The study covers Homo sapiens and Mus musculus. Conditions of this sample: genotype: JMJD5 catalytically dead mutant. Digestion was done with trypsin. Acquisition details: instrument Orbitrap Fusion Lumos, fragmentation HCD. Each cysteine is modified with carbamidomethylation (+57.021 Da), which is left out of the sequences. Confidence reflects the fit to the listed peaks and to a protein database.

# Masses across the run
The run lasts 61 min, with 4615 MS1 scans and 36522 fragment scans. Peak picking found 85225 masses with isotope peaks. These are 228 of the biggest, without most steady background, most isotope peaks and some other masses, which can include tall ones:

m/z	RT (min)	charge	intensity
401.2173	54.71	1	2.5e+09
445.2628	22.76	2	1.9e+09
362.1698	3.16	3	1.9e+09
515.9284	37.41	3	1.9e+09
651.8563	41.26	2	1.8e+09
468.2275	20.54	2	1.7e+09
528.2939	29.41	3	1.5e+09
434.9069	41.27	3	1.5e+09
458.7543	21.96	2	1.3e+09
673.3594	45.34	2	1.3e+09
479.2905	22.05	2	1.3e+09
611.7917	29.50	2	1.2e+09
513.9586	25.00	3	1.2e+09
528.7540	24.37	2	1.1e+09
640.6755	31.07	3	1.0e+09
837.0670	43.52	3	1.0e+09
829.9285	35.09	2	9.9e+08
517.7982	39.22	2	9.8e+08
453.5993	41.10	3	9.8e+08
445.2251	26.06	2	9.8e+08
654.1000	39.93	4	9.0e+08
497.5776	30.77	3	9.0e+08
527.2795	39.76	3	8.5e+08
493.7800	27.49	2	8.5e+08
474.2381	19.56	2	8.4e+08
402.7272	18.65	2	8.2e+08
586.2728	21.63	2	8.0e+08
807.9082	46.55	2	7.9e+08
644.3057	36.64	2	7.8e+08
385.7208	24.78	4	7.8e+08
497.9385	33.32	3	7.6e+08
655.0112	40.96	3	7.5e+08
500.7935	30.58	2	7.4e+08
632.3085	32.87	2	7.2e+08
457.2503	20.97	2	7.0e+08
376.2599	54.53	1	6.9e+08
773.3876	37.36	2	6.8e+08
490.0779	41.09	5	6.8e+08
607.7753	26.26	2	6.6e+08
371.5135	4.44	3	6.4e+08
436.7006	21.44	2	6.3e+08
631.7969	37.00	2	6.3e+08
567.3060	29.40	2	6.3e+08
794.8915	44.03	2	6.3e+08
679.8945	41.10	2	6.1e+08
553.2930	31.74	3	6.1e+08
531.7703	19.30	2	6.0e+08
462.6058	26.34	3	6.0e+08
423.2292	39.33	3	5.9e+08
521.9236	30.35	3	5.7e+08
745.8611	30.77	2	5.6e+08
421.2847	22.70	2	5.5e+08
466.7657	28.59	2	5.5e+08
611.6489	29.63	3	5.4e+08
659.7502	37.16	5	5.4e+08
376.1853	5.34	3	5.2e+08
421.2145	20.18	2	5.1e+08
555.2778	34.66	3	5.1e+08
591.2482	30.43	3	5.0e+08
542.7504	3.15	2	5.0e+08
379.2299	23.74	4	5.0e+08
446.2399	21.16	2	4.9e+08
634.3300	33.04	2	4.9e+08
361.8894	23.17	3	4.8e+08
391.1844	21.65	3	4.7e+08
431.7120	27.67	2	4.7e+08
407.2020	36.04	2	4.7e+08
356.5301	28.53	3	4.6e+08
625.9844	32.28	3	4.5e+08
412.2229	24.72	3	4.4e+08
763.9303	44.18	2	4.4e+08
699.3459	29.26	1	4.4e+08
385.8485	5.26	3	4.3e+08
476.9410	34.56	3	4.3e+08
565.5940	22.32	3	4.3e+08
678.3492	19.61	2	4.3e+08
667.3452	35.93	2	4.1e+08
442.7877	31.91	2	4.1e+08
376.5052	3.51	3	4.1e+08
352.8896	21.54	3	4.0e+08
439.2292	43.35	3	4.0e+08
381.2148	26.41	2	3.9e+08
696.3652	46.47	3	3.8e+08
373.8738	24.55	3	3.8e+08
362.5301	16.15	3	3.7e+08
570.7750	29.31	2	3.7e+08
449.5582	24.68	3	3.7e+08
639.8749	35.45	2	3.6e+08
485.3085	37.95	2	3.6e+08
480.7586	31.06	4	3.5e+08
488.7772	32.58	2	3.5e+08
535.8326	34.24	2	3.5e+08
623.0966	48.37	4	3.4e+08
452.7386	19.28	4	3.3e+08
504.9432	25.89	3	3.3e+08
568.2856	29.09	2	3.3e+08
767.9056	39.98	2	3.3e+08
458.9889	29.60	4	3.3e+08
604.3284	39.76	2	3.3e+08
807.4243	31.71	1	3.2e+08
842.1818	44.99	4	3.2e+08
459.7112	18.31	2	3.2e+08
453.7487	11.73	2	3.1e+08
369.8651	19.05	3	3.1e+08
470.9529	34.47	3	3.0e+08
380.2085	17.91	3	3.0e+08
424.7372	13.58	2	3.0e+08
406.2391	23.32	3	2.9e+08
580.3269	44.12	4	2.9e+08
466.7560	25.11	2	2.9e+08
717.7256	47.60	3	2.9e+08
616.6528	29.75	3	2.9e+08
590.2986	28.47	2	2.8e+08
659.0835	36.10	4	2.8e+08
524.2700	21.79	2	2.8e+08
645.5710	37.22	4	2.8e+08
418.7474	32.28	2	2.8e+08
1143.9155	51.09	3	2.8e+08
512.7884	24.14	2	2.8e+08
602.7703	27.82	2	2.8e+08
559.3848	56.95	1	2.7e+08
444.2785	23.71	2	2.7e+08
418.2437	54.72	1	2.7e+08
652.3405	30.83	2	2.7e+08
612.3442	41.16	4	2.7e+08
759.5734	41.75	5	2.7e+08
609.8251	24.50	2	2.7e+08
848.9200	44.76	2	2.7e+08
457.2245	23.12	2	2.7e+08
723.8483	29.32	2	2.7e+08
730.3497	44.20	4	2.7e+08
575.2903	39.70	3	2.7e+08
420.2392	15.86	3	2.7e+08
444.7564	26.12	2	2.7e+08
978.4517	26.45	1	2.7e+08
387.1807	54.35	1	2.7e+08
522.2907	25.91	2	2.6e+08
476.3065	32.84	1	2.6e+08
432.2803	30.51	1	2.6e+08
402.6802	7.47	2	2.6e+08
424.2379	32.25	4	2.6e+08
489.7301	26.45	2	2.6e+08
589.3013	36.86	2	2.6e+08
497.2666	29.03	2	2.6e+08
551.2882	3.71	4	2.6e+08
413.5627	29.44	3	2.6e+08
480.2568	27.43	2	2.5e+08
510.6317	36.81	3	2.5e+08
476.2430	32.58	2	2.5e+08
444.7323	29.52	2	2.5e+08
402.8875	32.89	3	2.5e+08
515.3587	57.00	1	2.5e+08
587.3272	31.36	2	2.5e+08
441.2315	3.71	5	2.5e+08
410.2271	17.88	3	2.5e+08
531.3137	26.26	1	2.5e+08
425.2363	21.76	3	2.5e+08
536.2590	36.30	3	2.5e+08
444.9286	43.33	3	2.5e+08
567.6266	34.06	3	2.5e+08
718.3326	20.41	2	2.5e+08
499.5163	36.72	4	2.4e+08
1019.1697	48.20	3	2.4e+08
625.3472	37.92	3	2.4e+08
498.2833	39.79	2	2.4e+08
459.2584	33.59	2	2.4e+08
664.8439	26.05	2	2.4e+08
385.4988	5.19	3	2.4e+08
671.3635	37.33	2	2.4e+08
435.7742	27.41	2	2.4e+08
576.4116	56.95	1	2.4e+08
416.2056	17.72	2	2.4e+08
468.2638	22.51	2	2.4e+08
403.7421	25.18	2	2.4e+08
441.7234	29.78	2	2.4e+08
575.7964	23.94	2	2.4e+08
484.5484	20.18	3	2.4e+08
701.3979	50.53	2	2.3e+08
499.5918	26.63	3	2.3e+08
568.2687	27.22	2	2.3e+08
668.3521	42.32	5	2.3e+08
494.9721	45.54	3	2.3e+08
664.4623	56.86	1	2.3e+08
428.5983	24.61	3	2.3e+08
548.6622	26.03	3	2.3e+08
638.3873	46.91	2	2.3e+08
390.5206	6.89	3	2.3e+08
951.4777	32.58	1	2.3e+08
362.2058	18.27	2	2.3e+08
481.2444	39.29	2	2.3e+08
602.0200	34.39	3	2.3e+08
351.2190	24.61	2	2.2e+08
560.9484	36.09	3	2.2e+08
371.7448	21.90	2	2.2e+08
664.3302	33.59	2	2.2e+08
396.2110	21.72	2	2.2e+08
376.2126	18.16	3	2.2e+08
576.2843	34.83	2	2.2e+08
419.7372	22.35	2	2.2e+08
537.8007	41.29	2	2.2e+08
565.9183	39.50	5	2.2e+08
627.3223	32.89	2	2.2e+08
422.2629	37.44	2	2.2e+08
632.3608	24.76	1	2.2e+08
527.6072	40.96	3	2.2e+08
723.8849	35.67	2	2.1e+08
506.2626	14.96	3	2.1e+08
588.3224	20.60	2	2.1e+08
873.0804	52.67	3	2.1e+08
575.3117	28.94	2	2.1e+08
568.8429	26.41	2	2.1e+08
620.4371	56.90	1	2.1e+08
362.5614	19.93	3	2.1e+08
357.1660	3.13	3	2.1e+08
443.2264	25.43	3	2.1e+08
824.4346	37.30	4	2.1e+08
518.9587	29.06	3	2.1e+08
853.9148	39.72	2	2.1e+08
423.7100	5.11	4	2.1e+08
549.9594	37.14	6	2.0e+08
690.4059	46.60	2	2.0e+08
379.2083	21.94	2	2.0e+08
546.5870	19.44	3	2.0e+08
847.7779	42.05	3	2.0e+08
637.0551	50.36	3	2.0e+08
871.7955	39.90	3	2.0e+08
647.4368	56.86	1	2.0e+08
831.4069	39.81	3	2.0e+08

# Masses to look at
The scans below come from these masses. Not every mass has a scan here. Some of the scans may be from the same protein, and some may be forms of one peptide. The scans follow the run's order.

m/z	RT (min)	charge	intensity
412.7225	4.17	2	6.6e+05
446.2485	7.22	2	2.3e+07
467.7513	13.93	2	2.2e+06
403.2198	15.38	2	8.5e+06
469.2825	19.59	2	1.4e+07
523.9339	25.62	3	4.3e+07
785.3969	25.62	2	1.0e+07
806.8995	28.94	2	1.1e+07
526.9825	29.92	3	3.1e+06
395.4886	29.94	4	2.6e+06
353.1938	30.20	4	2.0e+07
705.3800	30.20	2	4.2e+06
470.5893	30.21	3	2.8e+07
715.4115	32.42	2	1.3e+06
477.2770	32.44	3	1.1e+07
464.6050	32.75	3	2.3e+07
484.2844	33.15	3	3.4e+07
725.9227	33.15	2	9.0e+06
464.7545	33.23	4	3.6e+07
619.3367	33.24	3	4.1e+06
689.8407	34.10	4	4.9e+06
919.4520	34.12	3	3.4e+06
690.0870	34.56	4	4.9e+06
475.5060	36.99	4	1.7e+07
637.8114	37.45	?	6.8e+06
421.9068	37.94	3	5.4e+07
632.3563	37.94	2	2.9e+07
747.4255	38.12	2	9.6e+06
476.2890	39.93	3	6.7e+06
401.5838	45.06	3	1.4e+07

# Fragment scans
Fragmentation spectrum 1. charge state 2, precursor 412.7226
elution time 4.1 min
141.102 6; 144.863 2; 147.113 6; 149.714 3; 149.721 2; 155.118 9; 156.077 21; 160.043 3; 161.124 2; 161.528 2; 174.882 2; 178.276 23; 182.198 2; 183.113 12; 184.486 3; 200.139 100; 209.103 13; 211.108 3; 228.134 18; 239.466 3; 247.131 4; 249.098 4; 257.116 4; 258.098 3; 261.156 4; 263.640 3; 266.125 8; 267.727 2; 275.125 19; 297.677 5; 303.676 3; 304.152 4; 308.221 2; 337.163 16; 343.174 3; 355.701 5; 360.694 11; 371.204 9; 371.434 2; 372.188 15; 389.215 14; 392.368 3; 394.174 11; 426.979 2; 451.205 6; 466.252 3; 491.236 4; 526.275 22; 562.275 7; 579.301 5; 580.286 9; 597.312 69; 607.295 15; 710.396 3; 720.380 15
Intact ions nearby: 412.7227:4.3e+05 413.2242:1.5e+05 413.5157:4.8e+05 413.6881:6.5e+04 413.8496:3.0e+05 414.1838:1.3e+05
Suggested sequence: NIAHQNK
Match confidence: very high
Identified fragments:
ion	m/z
a2	200.139
y5	597.312
y4	526.275
b2	228.134
int(AHQ)	337.163
y3-NH3	372.188
y3	389.215
int(AH)	209.103
y3-H2O	371.204
y5-NH3	580.286
int(HQ)	266.125
int(AHQN)	451.205
y1	147.113
y6++	355.701
y2	261.156
y6	710.396
b2-NH3	211.108
y4++	263.640

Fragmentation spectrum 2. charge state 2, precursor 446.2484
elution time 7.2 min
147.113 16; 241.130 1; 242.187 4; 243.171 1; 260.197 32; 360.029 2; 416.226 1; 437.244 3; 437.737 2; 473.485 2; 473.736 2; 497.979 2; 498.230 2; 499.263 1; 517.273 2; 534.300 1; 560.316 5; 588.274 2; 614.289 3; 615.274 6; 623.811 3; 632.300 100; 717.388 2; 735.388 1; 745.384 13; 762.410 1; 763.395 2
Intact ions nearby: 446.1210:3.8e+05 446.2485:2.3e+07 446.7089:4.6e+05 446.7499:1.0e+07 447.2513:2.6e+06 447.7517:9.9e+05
Suggested sequence: RTASTDLK
Match confidence: very high
Identified fragments:
ion	m/z
b6	632.300
y2	260.197
y1	147.113
b7	745.384
b6-NH3	615.274
y2-H2O	242.187
parent-H2O++	437.244
b6-H2O	614.289
b5	517.273
a7	717.388
parent-NH3++	437.737
b5-H2O	499.263
b4	416.226
b2-NH3	241.130
y7	735.388
y2-NH3	243.171

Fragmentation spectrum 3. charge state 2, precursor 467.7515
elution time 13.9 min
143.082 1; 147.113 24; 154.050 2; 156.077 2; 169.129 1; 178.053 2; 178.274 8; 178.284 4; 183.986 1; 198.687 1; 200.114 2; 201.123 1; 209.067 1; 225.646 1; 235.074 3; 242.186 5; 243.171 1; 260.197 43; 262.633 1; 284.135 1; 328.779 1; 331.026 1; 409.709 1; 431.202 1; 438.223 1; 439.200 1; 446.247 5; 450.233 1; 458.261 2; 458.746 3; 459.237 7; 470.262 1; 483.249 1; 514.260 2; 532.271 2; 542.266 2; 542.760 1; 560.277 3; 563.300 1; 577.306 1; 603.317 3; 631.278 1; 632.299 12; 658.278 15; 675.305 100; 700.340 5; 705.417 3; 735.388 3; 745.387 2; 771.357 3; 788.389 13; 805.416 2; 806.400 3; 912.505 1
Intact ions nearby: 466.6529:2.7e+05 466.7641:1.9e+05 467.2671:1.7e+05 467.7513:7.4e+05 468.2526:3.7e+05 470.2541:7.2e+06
Compared with scan 2, this peptide measures about 43.01 Da heavier. Shared peaks include scan 2's y1, y2 and y7. Moved by the same mass: that scan's b5 to 560.277, b6 to 675.305, b7 to 788.389.
Suggested sequence: (+43.01)-RTASTDLK
Match confidence: high
Identified fragments:
ion	m/z
b6	675.305
y2	260.197
y1	147.113
b6-NH3	658.278
b7	788.389
y2-H2O	242.186
parent-H2O++	458.746
b7-NH3	771.357
y7	735.388
b5	560.277
y4-H2O	458.261
b5-H2O	542.266
b1	200.114
b2-NH3	284.135
y5	563.300
y2-NH3	243.171

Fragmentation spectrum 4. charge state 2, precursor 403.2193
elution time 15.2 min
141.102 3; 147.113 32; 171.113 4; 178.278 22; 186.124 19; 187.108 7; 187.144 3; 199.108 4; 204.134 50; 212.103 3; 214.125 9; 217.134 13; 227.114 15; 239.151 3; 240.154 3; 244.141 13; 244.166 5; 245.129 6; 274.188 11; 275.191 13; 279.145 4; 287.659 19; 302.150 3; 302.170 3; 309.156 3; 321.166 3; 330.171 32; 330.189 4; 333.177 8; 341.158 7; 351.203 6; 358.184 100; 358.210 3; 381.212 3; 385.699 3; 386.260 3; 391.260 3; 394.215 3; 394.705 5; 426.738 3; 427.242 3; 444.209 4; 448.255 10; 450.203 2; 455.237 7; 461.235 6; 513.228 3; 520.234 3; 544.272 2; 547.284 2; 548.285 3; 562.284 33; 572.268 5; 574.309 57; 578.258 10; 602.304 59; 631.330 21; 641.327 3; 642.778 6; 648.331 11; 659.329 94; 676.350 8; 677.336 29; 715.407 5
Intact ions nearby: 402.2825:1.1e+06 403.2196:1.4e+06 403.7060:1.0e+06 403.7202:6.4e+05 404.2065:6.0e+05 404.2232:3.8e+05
Suggested sequence: SRNPFGK
Match confidence: very high
Identified fragments:
ion	m/z
b3	358.184
b6	659.329
b5	602.304
a5	574.309
y2	204.134
y1	147.113
a6	631.330
y2-H2O	186.124
b2-NH3	227.114
b2	244.141
int(PF-CO)	217.134
y4	448.255
b4	455.237
y2-NH3	187.108
b3-NH3	341.158
y3	351.203
int(PF)	245.129
parent-NH3++	394.705
a3	330.189
a4	427.242
int(PFG)	302.150
parent-H2O++	394.215
int(NP)	212.103

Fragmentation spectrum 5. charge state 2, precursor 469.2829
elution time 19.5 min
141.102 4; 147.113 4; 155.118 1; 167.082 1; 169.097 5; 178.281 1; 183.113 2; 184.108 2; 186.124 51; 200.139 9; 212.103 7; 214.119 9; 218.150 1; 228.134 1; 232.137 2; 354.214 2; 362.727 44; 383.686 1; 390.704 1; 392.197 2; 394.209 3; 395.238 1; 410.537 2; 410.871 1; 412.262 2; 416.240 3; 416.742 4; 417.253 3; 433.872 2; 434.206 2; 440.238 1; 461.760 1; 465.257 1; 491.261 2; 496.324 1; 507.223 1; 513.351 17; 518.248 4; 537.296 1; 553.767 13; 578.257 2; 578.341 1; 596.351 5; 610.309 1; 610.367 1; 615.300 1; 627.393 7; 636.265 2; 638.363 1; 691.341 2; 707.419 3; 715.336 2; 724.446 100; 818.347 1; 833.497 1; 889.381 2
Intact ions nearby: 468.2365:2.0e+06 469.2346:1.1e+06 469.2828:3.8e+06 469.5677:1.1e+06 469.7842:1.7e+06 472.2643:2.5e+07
Suggested sequence: NVPNPRIK
Match confidence: very high
Identified fragments:
ion	m/z
y6	724.446
a2	186.124
y6++	362.727
y4	513.351
b2	214.119
int(PN)	212.103
y5	627.393
y1	147.113
y6-NH3	707.419
y6-NH3++	354.214
int(PN-CO)	184.108
y7++	412.262
int(PNPRI)	578.341
int(PNPR)	465.257
y4-NH3	496.324
y5-NH3	610.367

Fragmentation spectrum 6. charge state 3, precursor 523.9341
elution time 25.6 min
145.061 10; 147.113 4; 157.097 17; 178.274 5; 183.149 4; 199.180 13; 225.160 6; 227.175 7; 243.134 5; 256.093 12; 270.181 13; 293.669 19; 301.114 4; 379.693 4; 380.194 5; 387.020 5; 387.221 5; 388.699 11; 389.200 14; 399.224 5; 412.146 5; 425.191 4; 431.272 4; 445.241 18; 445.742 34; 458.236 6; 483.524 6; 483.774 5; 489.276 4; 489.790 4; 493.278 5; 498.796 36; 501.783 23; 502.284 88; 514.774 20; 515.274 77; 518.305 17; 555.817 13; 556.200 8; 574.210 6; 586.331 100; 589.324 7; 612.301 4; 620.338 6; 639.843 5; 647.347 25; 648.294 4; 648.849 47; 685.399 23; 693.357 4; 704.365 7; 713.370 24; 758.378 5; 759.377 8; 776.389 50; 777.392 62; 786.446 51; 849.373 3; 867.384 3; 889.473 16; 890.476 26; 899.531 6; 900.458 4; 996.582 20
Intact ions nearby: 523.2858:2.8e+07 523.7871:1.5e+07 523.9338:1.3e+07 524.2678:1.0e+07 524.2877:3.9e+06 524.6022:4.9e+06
Suggested sequence: GSEGENPLTVPGREK
Match confidence: very high
Identified fragments:
ion	m/z
y5	586.331
y7	786.446
y12++	648.849
y9++	498.796
y13++	713.370
y6	685.399
y9	996.582
y5++	293.669
y10++	555.817
b3-H2O	256.093
b2	145.061
b6-H2O	556.200
y13-H2O++	704.365
y8	899.531
b6	574.210
y11++	620.338
y12-H2O++	639.843
int(GEN)	301.114
y9-H2O++	489.790
y4	489.276
y1	147.113
b9-H2O	867.384

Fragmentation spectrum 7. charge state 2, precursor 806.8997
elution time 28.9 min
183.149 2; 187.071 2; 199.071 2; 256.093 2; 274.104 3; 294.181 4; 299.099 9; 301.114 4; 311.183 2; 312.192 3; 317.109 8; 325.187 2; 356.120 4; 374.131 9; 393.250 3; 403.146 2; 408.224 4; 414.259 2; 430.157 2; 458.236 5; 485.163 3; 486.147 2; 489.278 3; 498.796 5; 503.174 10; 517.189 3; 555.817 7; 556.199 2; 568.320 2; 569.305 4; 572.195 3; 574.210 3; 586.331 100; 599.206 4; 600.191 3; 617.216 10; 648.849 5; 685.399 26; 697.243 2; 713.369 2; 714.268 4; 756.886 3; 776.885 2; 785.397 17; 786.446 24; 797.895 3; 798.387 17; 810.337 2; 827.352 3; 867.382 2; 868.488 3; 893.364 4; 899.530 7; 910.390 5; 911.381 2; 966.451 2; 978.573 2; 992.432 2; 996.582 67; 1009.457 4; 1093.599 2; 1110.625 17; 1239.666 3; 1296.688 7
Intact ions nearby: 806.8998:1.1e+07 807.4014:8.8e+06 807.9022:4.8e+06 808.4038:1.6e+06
Suggested sequence: (+43.01)-GSEGENPLTVPGREK
Match confidence: low
Identified fragments:
ion	m/z
y5	586.331
y9	996.582
y6	685.399
y7	786.446
y10	1110.625
parent-NH3++	798.387
b5	503.174
b6	617.216
b3-H2O	299.099
b4	374.131
b3	317.109
y8	899.530
y12	1296.688
y10++	555.817
y9++	498.796
b9-H2O	910.390
y12++	648.849
int(GEN)	301.114
int(PLT-H2O)	294.181
b10-H2O	1009.457
b7	714.268
b4-H2O	356.120
b6-H2O	599.206
y5-NH3	569.305
y4	489.278
b5-H2O	485.163
b6-NH3	600.191
y14++	756.886
parent-H2O++	797.895
y11	1239.666
int(PLT)	312.192
int(SEG)	274.104
b8	827.352
y5-H2O	568.320
y10-NH3	1093.599
y9-H2O	978.573
int(NPL)	325.187
int(EG)	187.071
int(SEG-H2O)	256.093
int(EGEN)	430.157
b7-NH3	697.243
y13++	713.369
b9-NH3	911.381
int(SEGE)	403.146
int(PGR)	311.183

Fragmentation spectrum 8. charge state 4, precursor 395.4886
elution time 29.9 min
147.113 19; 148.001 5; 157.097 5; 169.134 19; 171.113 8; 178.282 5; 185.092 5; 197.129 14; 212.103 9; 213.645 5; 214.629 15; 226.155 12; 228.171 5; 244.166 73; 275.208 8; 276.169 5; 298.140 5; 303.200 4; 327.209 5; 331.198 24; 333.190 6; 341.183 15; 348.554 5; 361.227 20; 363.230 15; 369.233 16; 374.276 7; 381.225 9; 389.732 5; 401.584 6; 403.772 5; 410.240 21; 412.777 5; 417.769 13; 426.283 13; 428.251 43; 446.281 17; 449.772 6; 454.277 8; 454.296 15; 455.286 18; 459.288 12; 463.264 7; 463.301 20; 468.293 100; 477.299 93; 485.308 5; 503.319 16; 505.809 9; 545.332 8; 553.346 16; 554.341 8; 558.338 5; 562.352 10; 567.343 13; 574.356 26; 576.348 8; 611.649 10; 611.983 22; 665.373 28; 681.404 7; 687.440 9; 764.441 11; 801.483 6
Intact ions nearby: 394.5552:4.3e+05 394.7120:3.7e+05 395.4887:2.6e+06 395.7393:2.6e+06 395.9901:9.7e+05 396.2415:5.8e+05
Suggested sequence: GAVPRSIPNLAEVKK
Match confidence: high
Identified fragments:
ion	m/z
y5	574.356
y1	147.113
y4	503.319
y6	687.440
y2	275.208
y3	374.276
b7	681.404
y8++	449.772
y7	801.483
y4-H2O	485.308
b8++	389.732

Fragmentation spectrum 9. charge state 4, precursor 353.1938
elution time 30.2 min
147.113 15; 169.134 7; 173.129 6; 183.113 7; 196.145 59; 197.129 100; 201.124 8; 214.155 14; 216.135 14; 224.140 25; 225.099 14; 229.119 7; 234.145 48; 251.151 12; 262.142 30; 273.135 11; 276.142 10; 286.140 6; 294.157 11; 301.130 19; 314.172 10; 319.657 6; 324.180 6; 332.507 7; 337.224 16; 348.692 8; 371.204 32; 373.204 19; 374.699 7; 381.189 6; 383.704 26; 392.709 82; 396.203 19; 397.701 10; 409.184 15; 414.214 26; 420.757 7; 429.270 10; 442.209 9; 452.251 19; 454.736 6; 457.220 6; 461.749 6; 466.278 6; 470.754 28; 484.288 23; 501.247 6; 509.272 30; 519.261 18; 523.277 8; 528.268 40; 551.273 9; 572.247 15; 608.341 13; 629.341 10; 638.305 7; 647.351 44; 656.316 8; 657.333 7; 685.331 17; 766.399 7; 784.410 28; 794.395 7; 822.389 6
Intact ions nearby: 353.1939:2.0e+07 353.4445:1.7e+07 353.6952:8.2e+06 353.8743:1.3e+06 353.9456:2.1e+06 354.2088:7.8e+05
Suggested sequence: QILDGVHYLHSK
Match confidence: very high
Identified fragments:
ion	m/z
y6++	392.709
y2	234.145
y5	647.351
y9++	528.268
y3	371.204
y6+++	262.142
b5-H2O	509.272
y8++	470.754
y6	784.410
int(HYL)	414.214
y6-H2O++	383.704
b2-H2O	224.140
y4	484.288
int(HY)	301.130
b4-H2O	452.251
b7-H2O++	373.204
y9-H2O++	519.261
b3-H2O	337.224
y1	147.113
int(DGVH)	409.184
int(HS)	225.099
a2	214.155
y2-H2O	216.135
b6-H2O	608.341
int(LH)	251.151
int(HY-CO)	273.135
int(GVH)	294.157
y8+++	314.172
y5-H2O	629.341
int(HYLH)	551.273
parent-H2O++++	348.692
int(LD-CO)	201.124
int(LD)	229.119
y6-H2O	766.399
y5++	324.180
y4-H2O	466.278
y8-H2O++	461.749
int(YLHS)	501.247
b8-H2O++	454.736
int(GVHY)	457.220
int(LDG)	286.140

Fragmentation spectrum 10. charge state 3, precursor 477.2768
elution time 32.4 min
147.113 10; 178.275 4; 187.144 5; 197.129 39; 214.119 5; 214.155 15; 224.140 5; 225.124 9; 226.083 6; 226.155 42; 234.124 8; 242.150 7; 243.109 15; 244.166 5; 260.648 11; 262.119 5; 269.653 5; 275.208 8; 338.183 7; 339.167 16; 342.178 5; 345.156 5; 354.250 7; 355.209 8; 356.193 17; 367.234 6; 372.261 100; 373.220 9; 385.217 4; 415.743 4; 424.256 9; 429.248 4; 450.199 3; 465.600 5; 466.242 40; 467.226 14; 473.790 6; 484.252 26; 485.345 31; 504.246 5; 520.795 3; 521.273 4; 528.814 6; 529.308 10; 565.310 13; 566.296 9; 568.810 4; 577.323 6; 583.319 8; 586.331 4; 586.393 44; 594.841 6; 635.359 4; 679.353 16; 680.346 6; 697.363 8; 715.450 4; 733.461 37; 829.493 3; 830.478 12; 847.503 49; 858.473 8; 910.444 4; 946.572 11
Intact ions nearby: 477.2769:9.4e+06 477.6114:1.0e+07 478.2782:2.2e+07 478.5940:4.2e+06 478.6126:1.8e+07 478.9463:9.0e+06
Suggested sequence: QLNQVNFTLPKK
Match confidence: very high
Identified fragments:
ion	m/z
y3	372.261
y7	847.503
y5	586.393
int(PK)	226.155
b4-H2O	466.242
y6	733.461
y4	485.345
b4	484.252
b3	356.193
b6-H2O	679.353
b3-NH3	339.167
a2	214.155
int(NQ)	243.109
b4-NH3	467.226
b5-H2O	565.310
y7-NH3	830.478
y8	946.572
y1	147.113
y9-NH3++	529.308
y7++	424.256
b2-NH3	225.124
b5-NH3	566.296
y2	275.208
b5	583.319
b6	697.363
int(NF-CO)	234.124
y3-H2O	354.250
b2	242.150
b3-H2O	338.183
y6++	367.234
y8++	473.790
y9-H2O++	528.814
y10++	594.841
int(VN)	214.119
int(NQV)	342.178
b2-H2O	224.140
int(NF)	262.119
y7-NH3++	415.743
y6-H2O	715.450
y10-NH3++	586.331
y7-H2O	829.493

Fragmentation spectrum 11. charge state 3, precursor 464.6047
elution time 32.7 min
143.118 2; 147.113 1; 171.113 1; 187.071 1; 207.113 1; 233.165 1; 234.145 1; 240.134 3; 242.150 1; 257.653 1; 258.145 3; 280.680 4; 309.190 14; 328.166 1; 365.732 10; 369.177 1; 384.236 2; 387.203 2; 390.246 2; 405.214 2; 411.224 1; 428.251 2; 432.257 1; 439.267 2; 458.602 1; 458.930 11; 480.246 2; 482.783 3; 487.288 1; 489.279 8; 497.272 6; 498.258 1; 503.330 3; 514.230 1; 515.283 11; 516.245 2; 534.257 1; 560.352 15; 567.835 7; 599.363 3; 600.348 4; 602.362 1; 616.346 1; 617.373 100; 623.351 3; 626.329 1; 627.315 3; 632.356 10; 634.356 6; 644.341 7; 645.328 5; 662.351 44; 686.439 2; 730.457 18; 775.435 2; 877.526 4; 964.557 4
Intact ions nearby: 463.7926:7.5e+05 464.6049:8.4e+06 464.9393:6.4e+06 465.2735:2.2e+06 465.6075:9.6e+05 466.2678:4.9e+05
Suggested sequence: KEGLSFLGGLRSK
Match confidence: very high
Identified fragments:
ion	m/z
y6	617.373
b6	662.351
y7	730.457
y5	560.352
y6++	309.190
b5	515.283
parent-NH3+++	458.930
y12++	632.356
y7++	365.732
b6-H2O	644.341
y11++	567.835
b5-H2O	497.272
a6	634.356
b6-NH3	645.328
y6-NH3	600.348
y9	964.557
y5++	280.680
y8	877.526
b12++	623.351
y9++	482.783
y4	503.330
b2-H2O	240.134
y6-H2O	599.363
b2	258.145
y3	390.246
int(GLSF)	405.214
b4	428.251
int(GGLR)	384.236
y8++	439.267
b7	775.435
int(GL-CO)	143.118
int(GL)	171.113
b5-NH3	498.258
y1	147.113
b4-NH3	411.224
a5	487.288
y2	234.145
parent-H2O+++	458.602
int(EG)	187.071

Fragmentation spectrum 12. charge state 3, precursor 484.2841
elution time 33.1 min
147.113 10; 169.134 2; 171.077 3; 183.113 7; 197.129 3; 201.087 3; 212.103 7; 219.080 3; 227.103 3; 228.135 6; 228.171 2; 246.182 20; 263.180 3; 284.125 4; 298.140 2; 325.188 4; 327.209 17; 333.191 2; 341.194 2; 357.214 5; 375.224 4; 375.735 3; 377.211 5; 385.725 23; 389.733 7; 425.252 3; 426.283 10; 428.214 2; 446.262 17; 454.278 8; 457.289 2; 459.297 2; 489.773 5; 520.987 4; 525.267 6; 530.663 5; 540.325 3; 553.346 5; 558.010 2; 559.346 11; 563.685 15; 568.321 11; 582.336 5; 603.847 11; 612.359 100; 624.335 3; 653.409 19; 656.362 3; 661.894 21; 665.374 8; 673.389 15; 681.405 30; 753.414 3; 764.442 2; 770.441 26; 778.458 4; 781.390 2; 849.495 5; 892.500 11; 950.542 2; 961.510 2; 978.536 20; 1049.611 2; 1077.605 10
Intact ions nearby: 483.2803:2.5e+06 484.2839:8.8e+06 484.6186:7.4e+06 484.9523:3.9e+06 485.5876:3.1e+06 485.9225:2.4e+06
Relative to scan 8, the neutral mass is about 128.09 Da lighter. Recurring here: that scan's b7, b8++ and y1. Shifted by that mass: that scan's y3 to 246.182 (y2 here), y4 to 375.224 (y3 here), y5 to 446.262 (y4 here), y6 to 559.346 (y5 here), y7 to 673.389 (y6 here).
Suggested sequence: GAVPRSIPNLAEVK
Match confidence: very high
Identified fragments:
ion	m/z
y11++	612.359
b7	681.405
y7	770.441
y7++	385.725
y12++	661.894
y2	246.182
a7	653.409
y4	446.262
y6	673.389
b6	568.321
y11-NH3++	603.847
y5	559.346
b9	892.500
y1	147.113
int(PRSIPN)	665.374
int(PRSI)	454.278
b8++	389.733
int(PN)	212.103
int(PNLAE)	525.267
b3	228.135
y7-NH3++	377.211
y3-H2O	357.214
y3	375.224
b4	325.188
b8	778.458
y7-NH3	753.414
int(VP)	197.129
y6-NH3	656.362
int(AE)	201.087
int(PNLAEV)	624.335
a6	540.325
y2-H2O	228.171
int(NLAE)	428.214
int(VP-CO)	169.134
int(PRS)	341.194

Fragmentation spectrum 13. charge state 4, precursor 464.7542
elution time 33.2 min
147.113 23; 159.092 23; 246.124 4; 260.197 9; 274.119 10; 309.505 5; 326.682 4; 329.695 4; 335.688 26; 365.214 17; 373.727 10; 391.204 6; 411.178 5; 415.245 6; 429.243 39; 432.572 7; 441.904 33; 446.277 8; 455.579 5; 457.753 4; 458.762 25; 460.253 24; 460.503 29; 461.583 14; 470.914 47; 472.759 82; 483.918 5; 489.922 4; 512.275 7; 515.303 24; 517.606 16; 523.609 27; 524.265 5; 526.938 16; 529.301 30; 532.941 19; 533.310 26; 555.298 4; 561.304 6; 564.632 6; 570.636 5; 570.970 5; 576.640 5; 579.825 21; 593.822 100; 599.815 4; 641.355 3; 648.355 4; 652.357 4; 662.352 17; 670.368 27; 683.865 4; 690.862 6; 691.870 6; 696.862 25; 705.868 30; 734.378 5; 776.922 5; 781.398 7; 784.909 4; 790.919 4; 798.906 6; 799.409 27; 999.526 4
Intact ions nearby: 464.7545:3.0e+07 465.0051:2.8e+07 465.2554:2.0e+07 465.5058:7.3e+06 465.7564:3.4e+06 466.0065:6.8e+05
Suggested sequence: RRMTIAQSLEHSWIK
Match confidence: very high
Identified fragments:
ion	m/z
b10++	593.822
b8++	472.759
b12+++	470.914
b7++	429.243
b11+++	441.904
b12++	705.868
b9++	529.301
parent-NH3++++	460.503
y5	670.368
y6	799.409
y4	533.310
y5++	335.688
b12-H2O++	696.862
parent-H2O++++	460.253
y4-H2O	515.303
W immonium	159.092
y1	147.113
b13+++	532.941
b11++	662.352
b6++	365.214
int(SW)	274.119
y2	260.197
y3	446.277
y6-H2O	781.398
b13++	798.906
y6-H2O++	391.204
int(HSWI)	524.265
b14+++ M+1	570.970
int(HSW)	411.178
b14+++	570.636
y5-H2O	652.357
y10++	599.815
int(SW-CO)	246.124
y8	999.526
b5++	329.695
y5-H2O++	326.682
b5-NH3	641.355

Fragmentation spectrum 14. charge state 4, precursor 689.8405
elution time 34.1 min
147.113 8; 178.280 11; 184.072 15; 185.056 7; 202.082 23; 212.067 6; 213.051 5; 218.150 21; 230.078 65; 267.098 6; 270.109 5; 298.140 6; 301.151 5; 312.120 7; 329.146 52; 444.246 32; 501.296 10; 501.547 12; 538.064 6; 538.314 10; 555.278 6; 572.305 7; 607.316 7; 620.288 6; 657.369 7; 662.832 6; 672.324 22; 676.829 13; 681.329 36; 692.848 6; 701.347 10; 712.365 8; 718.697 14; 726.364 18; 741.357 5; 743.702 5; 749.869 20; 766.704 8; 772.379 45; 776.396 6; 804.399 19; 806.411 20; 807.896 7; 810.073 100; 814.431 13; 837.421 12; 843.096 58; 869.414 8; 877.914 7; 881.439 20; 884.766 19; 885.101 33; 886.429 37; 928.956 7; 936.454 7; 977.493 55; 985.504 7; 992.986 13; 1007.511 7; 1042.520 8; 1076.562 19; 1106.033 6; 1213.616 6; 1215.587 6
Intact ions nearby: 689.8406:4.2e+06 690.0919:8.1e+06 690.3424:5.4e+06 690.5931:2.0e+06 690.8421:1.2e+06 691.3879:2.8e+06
Suggested sequence: NDVLSRSNVCINGNHVYLEQPEAK
Match confidence: very high
Identified fragments:
ion	m/z
y21+++	810.073
b2	230.078
y22+++	843.096
y8	977.493
b3	329.146
y4	444.246
a2	202.082
y2	218.150
y23+++	881.439
y13++	749.869
y14++	806.411
y9	1076.562
y7	814.431
y17++	992.986
y6	701.347
b8-NH3	869.414
y1	147.113
y15-NH3++	877.914
b9	985.504
y10++	607.316
y5	572.305
b3-NH3	312.120
b2-H2O	212.067
y19-NH3++	1106.033
y12++	692.848
int(PEA)	298.140
y10	1213.616
y5-NH3	555.278
a3	301.151
y13-NH3++	741.357
b2-NH3	213.051

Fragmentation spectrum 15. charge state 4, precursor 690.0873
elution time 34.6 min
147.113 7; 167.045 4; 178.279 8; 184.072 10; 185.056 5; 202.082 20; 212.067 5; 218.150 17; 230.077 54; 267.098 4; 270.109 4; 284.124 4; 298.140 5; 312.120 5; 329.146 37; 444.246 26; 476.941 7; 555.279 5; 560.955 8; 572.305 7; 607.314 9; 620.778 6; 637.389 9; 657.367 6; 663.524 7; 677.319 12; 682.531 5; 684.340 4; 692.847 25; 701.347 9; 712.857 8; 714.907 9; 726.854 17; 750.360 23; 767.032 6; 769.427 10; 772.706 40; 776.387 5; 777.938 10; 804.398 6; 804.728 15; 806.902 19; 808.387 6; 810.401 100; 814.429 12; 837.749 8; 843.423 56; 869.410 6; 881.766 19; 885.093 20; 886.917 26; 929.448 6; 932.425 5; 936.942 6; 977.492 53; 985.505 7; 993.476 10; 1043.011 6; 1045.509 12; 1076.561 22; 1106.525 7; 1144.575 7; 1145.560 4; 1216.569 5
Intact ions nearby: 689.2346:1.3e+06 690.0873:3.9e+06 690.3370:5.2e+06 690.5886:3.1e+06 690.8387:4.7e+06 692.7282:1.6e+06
Relative to scan 14, the neutral mass is about 0.99 Da heavier. Shared peaks include scan 14's y4, y5, y6, y7, y8, y9, y10++ and y12++. Moved by the same mass, divided by the ion's charge: that scan's y13++ to 750.360, y14++ to 806.902, y17++ to 993.476, y21+++ to 810.401, y22+++ to 843.423.
Suggested sequence: NDVLSRSNVCIN(+0.98)GNHVYLEQPEAK
Match confidence: very high
Identified fragments:
ion	m/z
y21+++	810.401
y22+++	843.423
b2	230.077
y8	977.492
y20+++	772.706
b3	329.146
y4	444.246
y15++	886.917
y12++	692.847
y13++	750.360
y9	1076.561
a2	202.082
y14++	806.902
y23+++	881.766
y2	218.150
y7	814.429
y17++	993.476
y10++	607.314
y6	701.347
y19-NH3++	1106.525
b9	985.505
y5	572.305
y1	147.113
b8-NH3	869.410
b3-NH3	312.120
b2-H2O	212.067
int(PEA)	298.140
y5-NH3	555.279
y12-NH3++	684.340

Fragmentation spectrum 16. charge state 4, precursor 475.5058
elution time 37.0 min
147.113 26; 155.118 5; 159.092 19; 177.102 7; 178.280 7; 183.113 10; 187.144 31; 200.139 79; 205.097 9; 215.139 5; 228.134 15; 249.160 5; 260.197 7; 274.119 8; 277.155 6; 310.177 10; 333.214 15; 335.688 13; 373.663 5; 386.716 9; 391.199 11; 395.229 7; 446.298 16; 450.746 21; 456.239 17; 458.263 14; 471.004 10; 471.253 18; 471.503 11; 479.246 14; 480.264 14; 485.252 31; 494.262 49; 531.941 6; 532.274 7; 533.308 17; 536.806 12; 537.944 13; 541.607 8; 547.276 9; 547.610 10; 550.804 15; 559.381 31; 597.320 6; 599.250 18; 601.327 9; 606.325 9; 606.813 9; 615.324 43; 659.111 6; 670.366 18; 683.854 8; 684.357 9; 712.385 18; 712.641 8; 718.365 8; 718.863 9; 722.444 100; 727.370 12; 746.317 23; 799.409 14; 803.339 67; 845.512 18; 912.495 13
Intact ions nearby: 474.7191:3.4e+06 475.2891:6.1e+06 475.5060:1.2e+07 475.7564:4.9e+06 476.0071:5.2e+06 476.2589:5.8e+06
Suggested sequence: (+43.01)-RRMTIAQSLEHSWIK
Match confidence: low
Identified fragments:
ion	m/z
b8++	494.262
b10++	615.324
b12+++	485.252
y1	147.113
b7++	450.746
W immonium	159.092
y5	670.366
parent-NH3++++	471.253
b11+++	456.239
y4	533.308
b9++	550.804
y6	799.409
y7	912.495
y5++	335.688
b12++	727.370
y6-H2O++	391.199
parent-NH3++++ M+1	471.503
b13+++ M+1	547.610
parent-H2O++++	471.004
b10-NH3++	606.813
b12-NH3++	718.863
b13+++	547.276
b5-NH3	684.357
b6++	386.716
b10-H2O++	606.325
b11++	683.854
b12-H2O++	718.365
y2	260.197

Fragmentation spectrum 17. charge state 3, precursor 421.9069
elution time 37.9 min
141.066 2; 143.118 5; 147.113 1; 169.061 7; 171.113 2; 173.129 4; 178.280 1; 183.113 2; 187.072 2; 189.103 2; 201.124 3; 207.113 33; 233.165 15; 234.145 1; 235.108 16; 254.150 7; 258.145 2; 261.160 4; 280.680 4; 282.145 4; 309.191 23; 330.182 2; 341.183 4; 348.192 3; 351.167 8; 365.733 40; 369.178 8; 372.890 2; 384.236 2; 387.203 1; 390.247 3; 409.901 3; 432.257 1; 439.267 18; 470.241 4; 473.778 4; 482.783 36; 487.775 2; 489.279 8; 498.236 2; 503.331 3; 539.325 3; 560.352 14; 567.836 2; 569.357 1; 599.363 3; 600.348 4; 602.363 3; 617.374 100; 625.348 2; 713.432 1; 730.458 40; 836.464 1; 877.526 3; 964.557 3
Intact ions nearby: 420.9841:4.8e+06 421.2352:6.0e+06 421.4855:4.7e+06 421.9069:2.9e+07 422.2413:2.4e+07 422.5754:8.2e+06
Relative to scan 11, the neutral mass is about 128.09 Da lighter. Recurring here: that scan's y6++, y7, y7++, y8, y8++, y9, y9++ and y11++.
Suggested sequence: EGLSFLGGLRSK
Match confidence: very high
Identified fragments:
ion	m/z
y6	617.374
y7++	365.733
y7	730.458
y9++	482.783
int(SF-CO)	207.113
y6++	309.191
y8++	439.267
int(SF)	235.108
int(FL-CO)	233.165
y5	560.352
b4-H2O	369.178
b2-H2O	169.061
int(GL-CO)	143.118
b3-H2O	282.145
int(LS-CO)	173.129
y5++	280.680
y6-NH3	600.348
int(FL)	261.160
y9-H2O++	473.778
y4	503.331
y3	390.247
y6-H2O	599.363
int(LS)	201.124
y9	964.557
int(LSF)	348.192
y8	877.526
y10++	539.325
y11++	567.836
int(LSF-H2O)	330.182
int(GL)	171.113
b2	187.072
int(GGLR)	384.236
int(LS-H2O)	183.113
int(GLS)	258.145
y7-NH3	713.432
y2	234.145
y1	147.113

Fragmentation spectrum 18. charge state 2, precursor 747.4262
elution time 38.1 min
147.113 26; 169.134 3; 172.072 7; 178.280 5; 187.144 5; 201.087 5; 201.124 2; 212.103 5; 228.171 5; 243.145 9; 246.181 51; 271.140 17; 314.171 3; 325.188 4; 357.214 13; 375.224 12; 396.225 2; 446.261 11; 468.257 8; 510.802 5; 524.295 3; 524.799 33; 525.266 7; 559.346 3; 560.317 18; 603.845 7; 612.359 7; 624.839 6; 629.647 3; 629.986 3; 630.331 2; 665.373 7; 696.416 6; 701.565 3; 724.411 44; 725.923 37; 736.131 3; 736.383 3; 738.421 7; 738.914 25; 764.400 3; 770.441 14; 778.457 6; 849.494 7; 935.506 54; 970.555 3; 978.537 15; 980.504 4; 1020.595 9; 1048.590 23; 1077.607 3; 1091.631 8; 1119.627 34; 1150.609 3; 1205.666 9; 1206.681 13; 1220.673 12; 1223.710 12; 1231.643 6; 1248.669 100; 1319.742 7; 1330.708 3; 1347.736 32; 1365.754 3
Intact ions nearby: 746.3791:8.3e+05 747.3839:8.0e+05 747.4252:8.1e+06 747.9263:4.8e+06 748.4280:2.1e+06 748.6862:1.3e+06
Relative to scan 12, the neutral mass is about 43.01 Da heavier. Shared peaks include scan 12's y1, y2, y3, y4, y5, y7 and y11++. Moved by the same mass: that scan's b3 to 271.140, b7 to 724.411, b9 to 935.506.
Suggested sequence: (+43.01)-GAVPRSIPNLAEVK
Match confidence: high
Identified fragments:
ion	m/z
b12	1248.669
b9	935.506
y2	246.181
b7	724.411
b11	1119.627
b10++	524.799
b13	1347.736
y1	147.113
parent-NH3++	738.914
b10	1048.590
b11++	560.317
b3	271.140
y7	770.441
y11-NH3	1206.681
y3-H2O	357.214
a12	1220.673
y3	375.224
y11	1223.710
y4	446.261
a3	243.145
a10	1020.595
a11	1091.631
b9++	468.257
y11++	612.359
a13	1319.742
b2	172.072
parent-H2O++	738.421
int(PNLAE)	525.266
b13-H2O++	665.373
y11-NH3++	603.845
b12-NH3	1231.643
a7	696.416
b12++	624.839
y2-H2O	228.171
int(PN)	212.103
int(AE)	201.087
int(IPN)	325.188
y5	559.346
b13-NH3	1330.708
b5	524.295
int(LAE)	314.171
y9	970.555
int(SI)	201.124
int(PNLA)	396.225

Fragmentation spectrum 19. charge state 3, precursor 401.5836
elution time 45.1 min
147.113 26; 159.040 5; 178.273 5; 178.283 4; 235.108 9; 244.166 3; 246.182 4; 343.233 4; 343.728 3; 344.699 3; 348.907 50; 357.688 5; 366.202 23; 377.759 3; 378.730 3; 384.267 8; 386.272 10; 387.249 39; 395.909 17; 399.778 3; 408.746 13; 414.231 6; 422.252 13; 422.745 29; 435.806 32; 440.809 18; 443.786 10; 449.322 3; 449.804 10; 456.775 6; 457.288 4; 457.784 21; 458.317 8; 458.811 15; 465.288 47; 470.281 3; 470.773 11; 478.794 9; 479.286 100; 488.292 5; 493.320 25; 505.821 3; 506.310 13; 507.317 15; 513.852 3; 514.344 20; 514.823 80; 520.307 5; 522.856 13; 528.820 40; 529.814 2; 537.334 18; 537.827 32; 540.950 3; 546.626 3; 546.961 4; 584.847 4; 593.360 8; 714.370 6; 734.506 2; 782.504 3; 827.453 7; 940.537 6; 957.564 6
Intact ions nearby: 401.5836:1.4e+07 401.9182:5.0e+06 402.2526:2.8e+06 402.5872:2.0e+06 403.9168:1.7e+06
Suggested sequence: (+43.01)-DFIRRLLVK
Match confidence: high
Identified fragments:
ion	m/z
b7++	479.286
y8+++	348.907
b8++	528.820
b6++	422.745
y1	147.113
b5++	366.202
y8-NH3++	514.344
y7-NH3++	440.809
parent-NH3+++	395.909
y8++	522.856
b7-NH3++	470.773
y6-NH3++	384.267
b6-NH3	827.453
b7-NH3	940.537
b7	957.564
b6-NH3++	414.231
b5-NH3	714.370
b5-NH3++	357.688
b1	159.040
b8-NH3++	520.307
y2	246.182
y7++	449.322
b7-H2O++	470.281

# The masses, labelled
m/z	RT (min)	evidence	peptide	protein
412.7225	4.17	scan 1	NIAHQNK	HDAC6
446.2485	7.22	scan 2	RTASTDLK	RAB11FIP1
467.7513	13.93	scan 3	(+43.01)-RTASTDLK	RAB11FIP1
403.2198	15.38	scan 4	SRNPFGK	RAB11FIP1
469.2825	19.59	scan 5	NVPNPRIK	DAPK3
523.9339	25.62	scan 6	GSEGENPLTVPGREK	RAB11FIP1
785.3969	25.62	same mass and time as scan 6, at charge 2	GSEGENPLTVPGREK	RAB11FIP1
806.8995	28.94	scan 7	(+43.01)-GSEGENPLTVPGREK (only a guess)	RAB11FIP1, if the peptide is right
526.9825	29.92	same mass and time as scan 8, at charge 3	GAVPRSIPNLAEVKK	HDAC6
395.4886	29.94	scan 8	GAVPRSIPNLAEVKK	HDAC6
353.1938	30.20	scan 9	QILDGVHYLHSK	DAPK3
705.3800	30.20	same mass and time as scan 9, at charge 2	QILDGVHYLHSK	DAPK3
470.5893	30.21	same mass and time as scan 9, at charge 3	QILDGVHYLHSK	DAPK3
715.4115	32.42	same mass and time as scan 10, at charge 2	QLNQVNFTLPKK	RAB11FIP1
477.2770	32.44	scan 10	QLNQVNFTLPKK	RAB11FIP1
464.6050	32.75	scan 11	KEGLSFLGGLRSK	RAB11FIP1
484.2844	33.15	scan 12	GAVPRSIPNLAEVK	HDAC6
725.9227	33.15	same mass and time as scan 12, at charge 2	GAVPRSIPNLAEVK	HDAC6
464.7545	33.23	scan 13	RRMTIAQSLEHSWIK	DAPK3
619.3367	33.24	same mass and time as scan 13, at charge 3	RRMTIAQSLEHSWIK	DAPK3
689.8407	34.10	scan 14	NDVLSRSNVCINGNHVYLEQPEAK	RAB11FIP1
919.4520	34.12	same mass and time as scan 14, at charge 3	NDVLSRSNVCINGNHVYLEQPEAK	RAB11FIP1
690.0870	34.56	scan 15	NDVLSRSNVCIN(+0.98)GNHVYLEQPEAK	RAB11FIP1
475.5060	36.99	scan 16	(+43.01)-RRMTIAQSLEHSWIK (only a guess)	DAPK3, if the peptide is right
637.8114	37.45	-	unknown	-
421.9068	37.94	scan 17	EGLSFLGGLRSK	RAB11FIP1
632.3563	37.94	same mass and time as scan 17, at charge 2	EGLSFLGGLRSK	RAB11FIP1
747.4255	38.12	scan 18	(+43.01)-GAVPRSIPNLAEVK	HDAC6
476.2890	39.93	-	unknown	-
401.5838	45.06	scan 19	(+43.01)-DFIRRLLVK	DAPK3 (or a close relative)

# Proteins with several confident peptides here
- Scans 1, 8, 12 and 18: 3 peptides of Protein deacetylase HDAC6 (HDAC6, Q9UBN7). These scans cover residues 38-52 and 1200-1206 of its 1215 residues.
- Scans 2, 3, 4, 6, 10, 11, 14, 15 and 17: 7 peptides of Rab11 family-interacting protein 1 (RAB11FIP1, Q6WKZ4). These scans cover residues 166-172, 277-332 and 449-463 of its 1283 residues. Scan 7 may belong here too.
- Scans 5, 9, 13 and 19: 4 peptides of Death-associated protein kinase 3 (DAPK3, O43293). These scans cover residues 122-133, 151-158, 250-258 and 262-276 of its 454 residues. 1 of the peptides could also come from a close relative. Scan 16 may belong here too.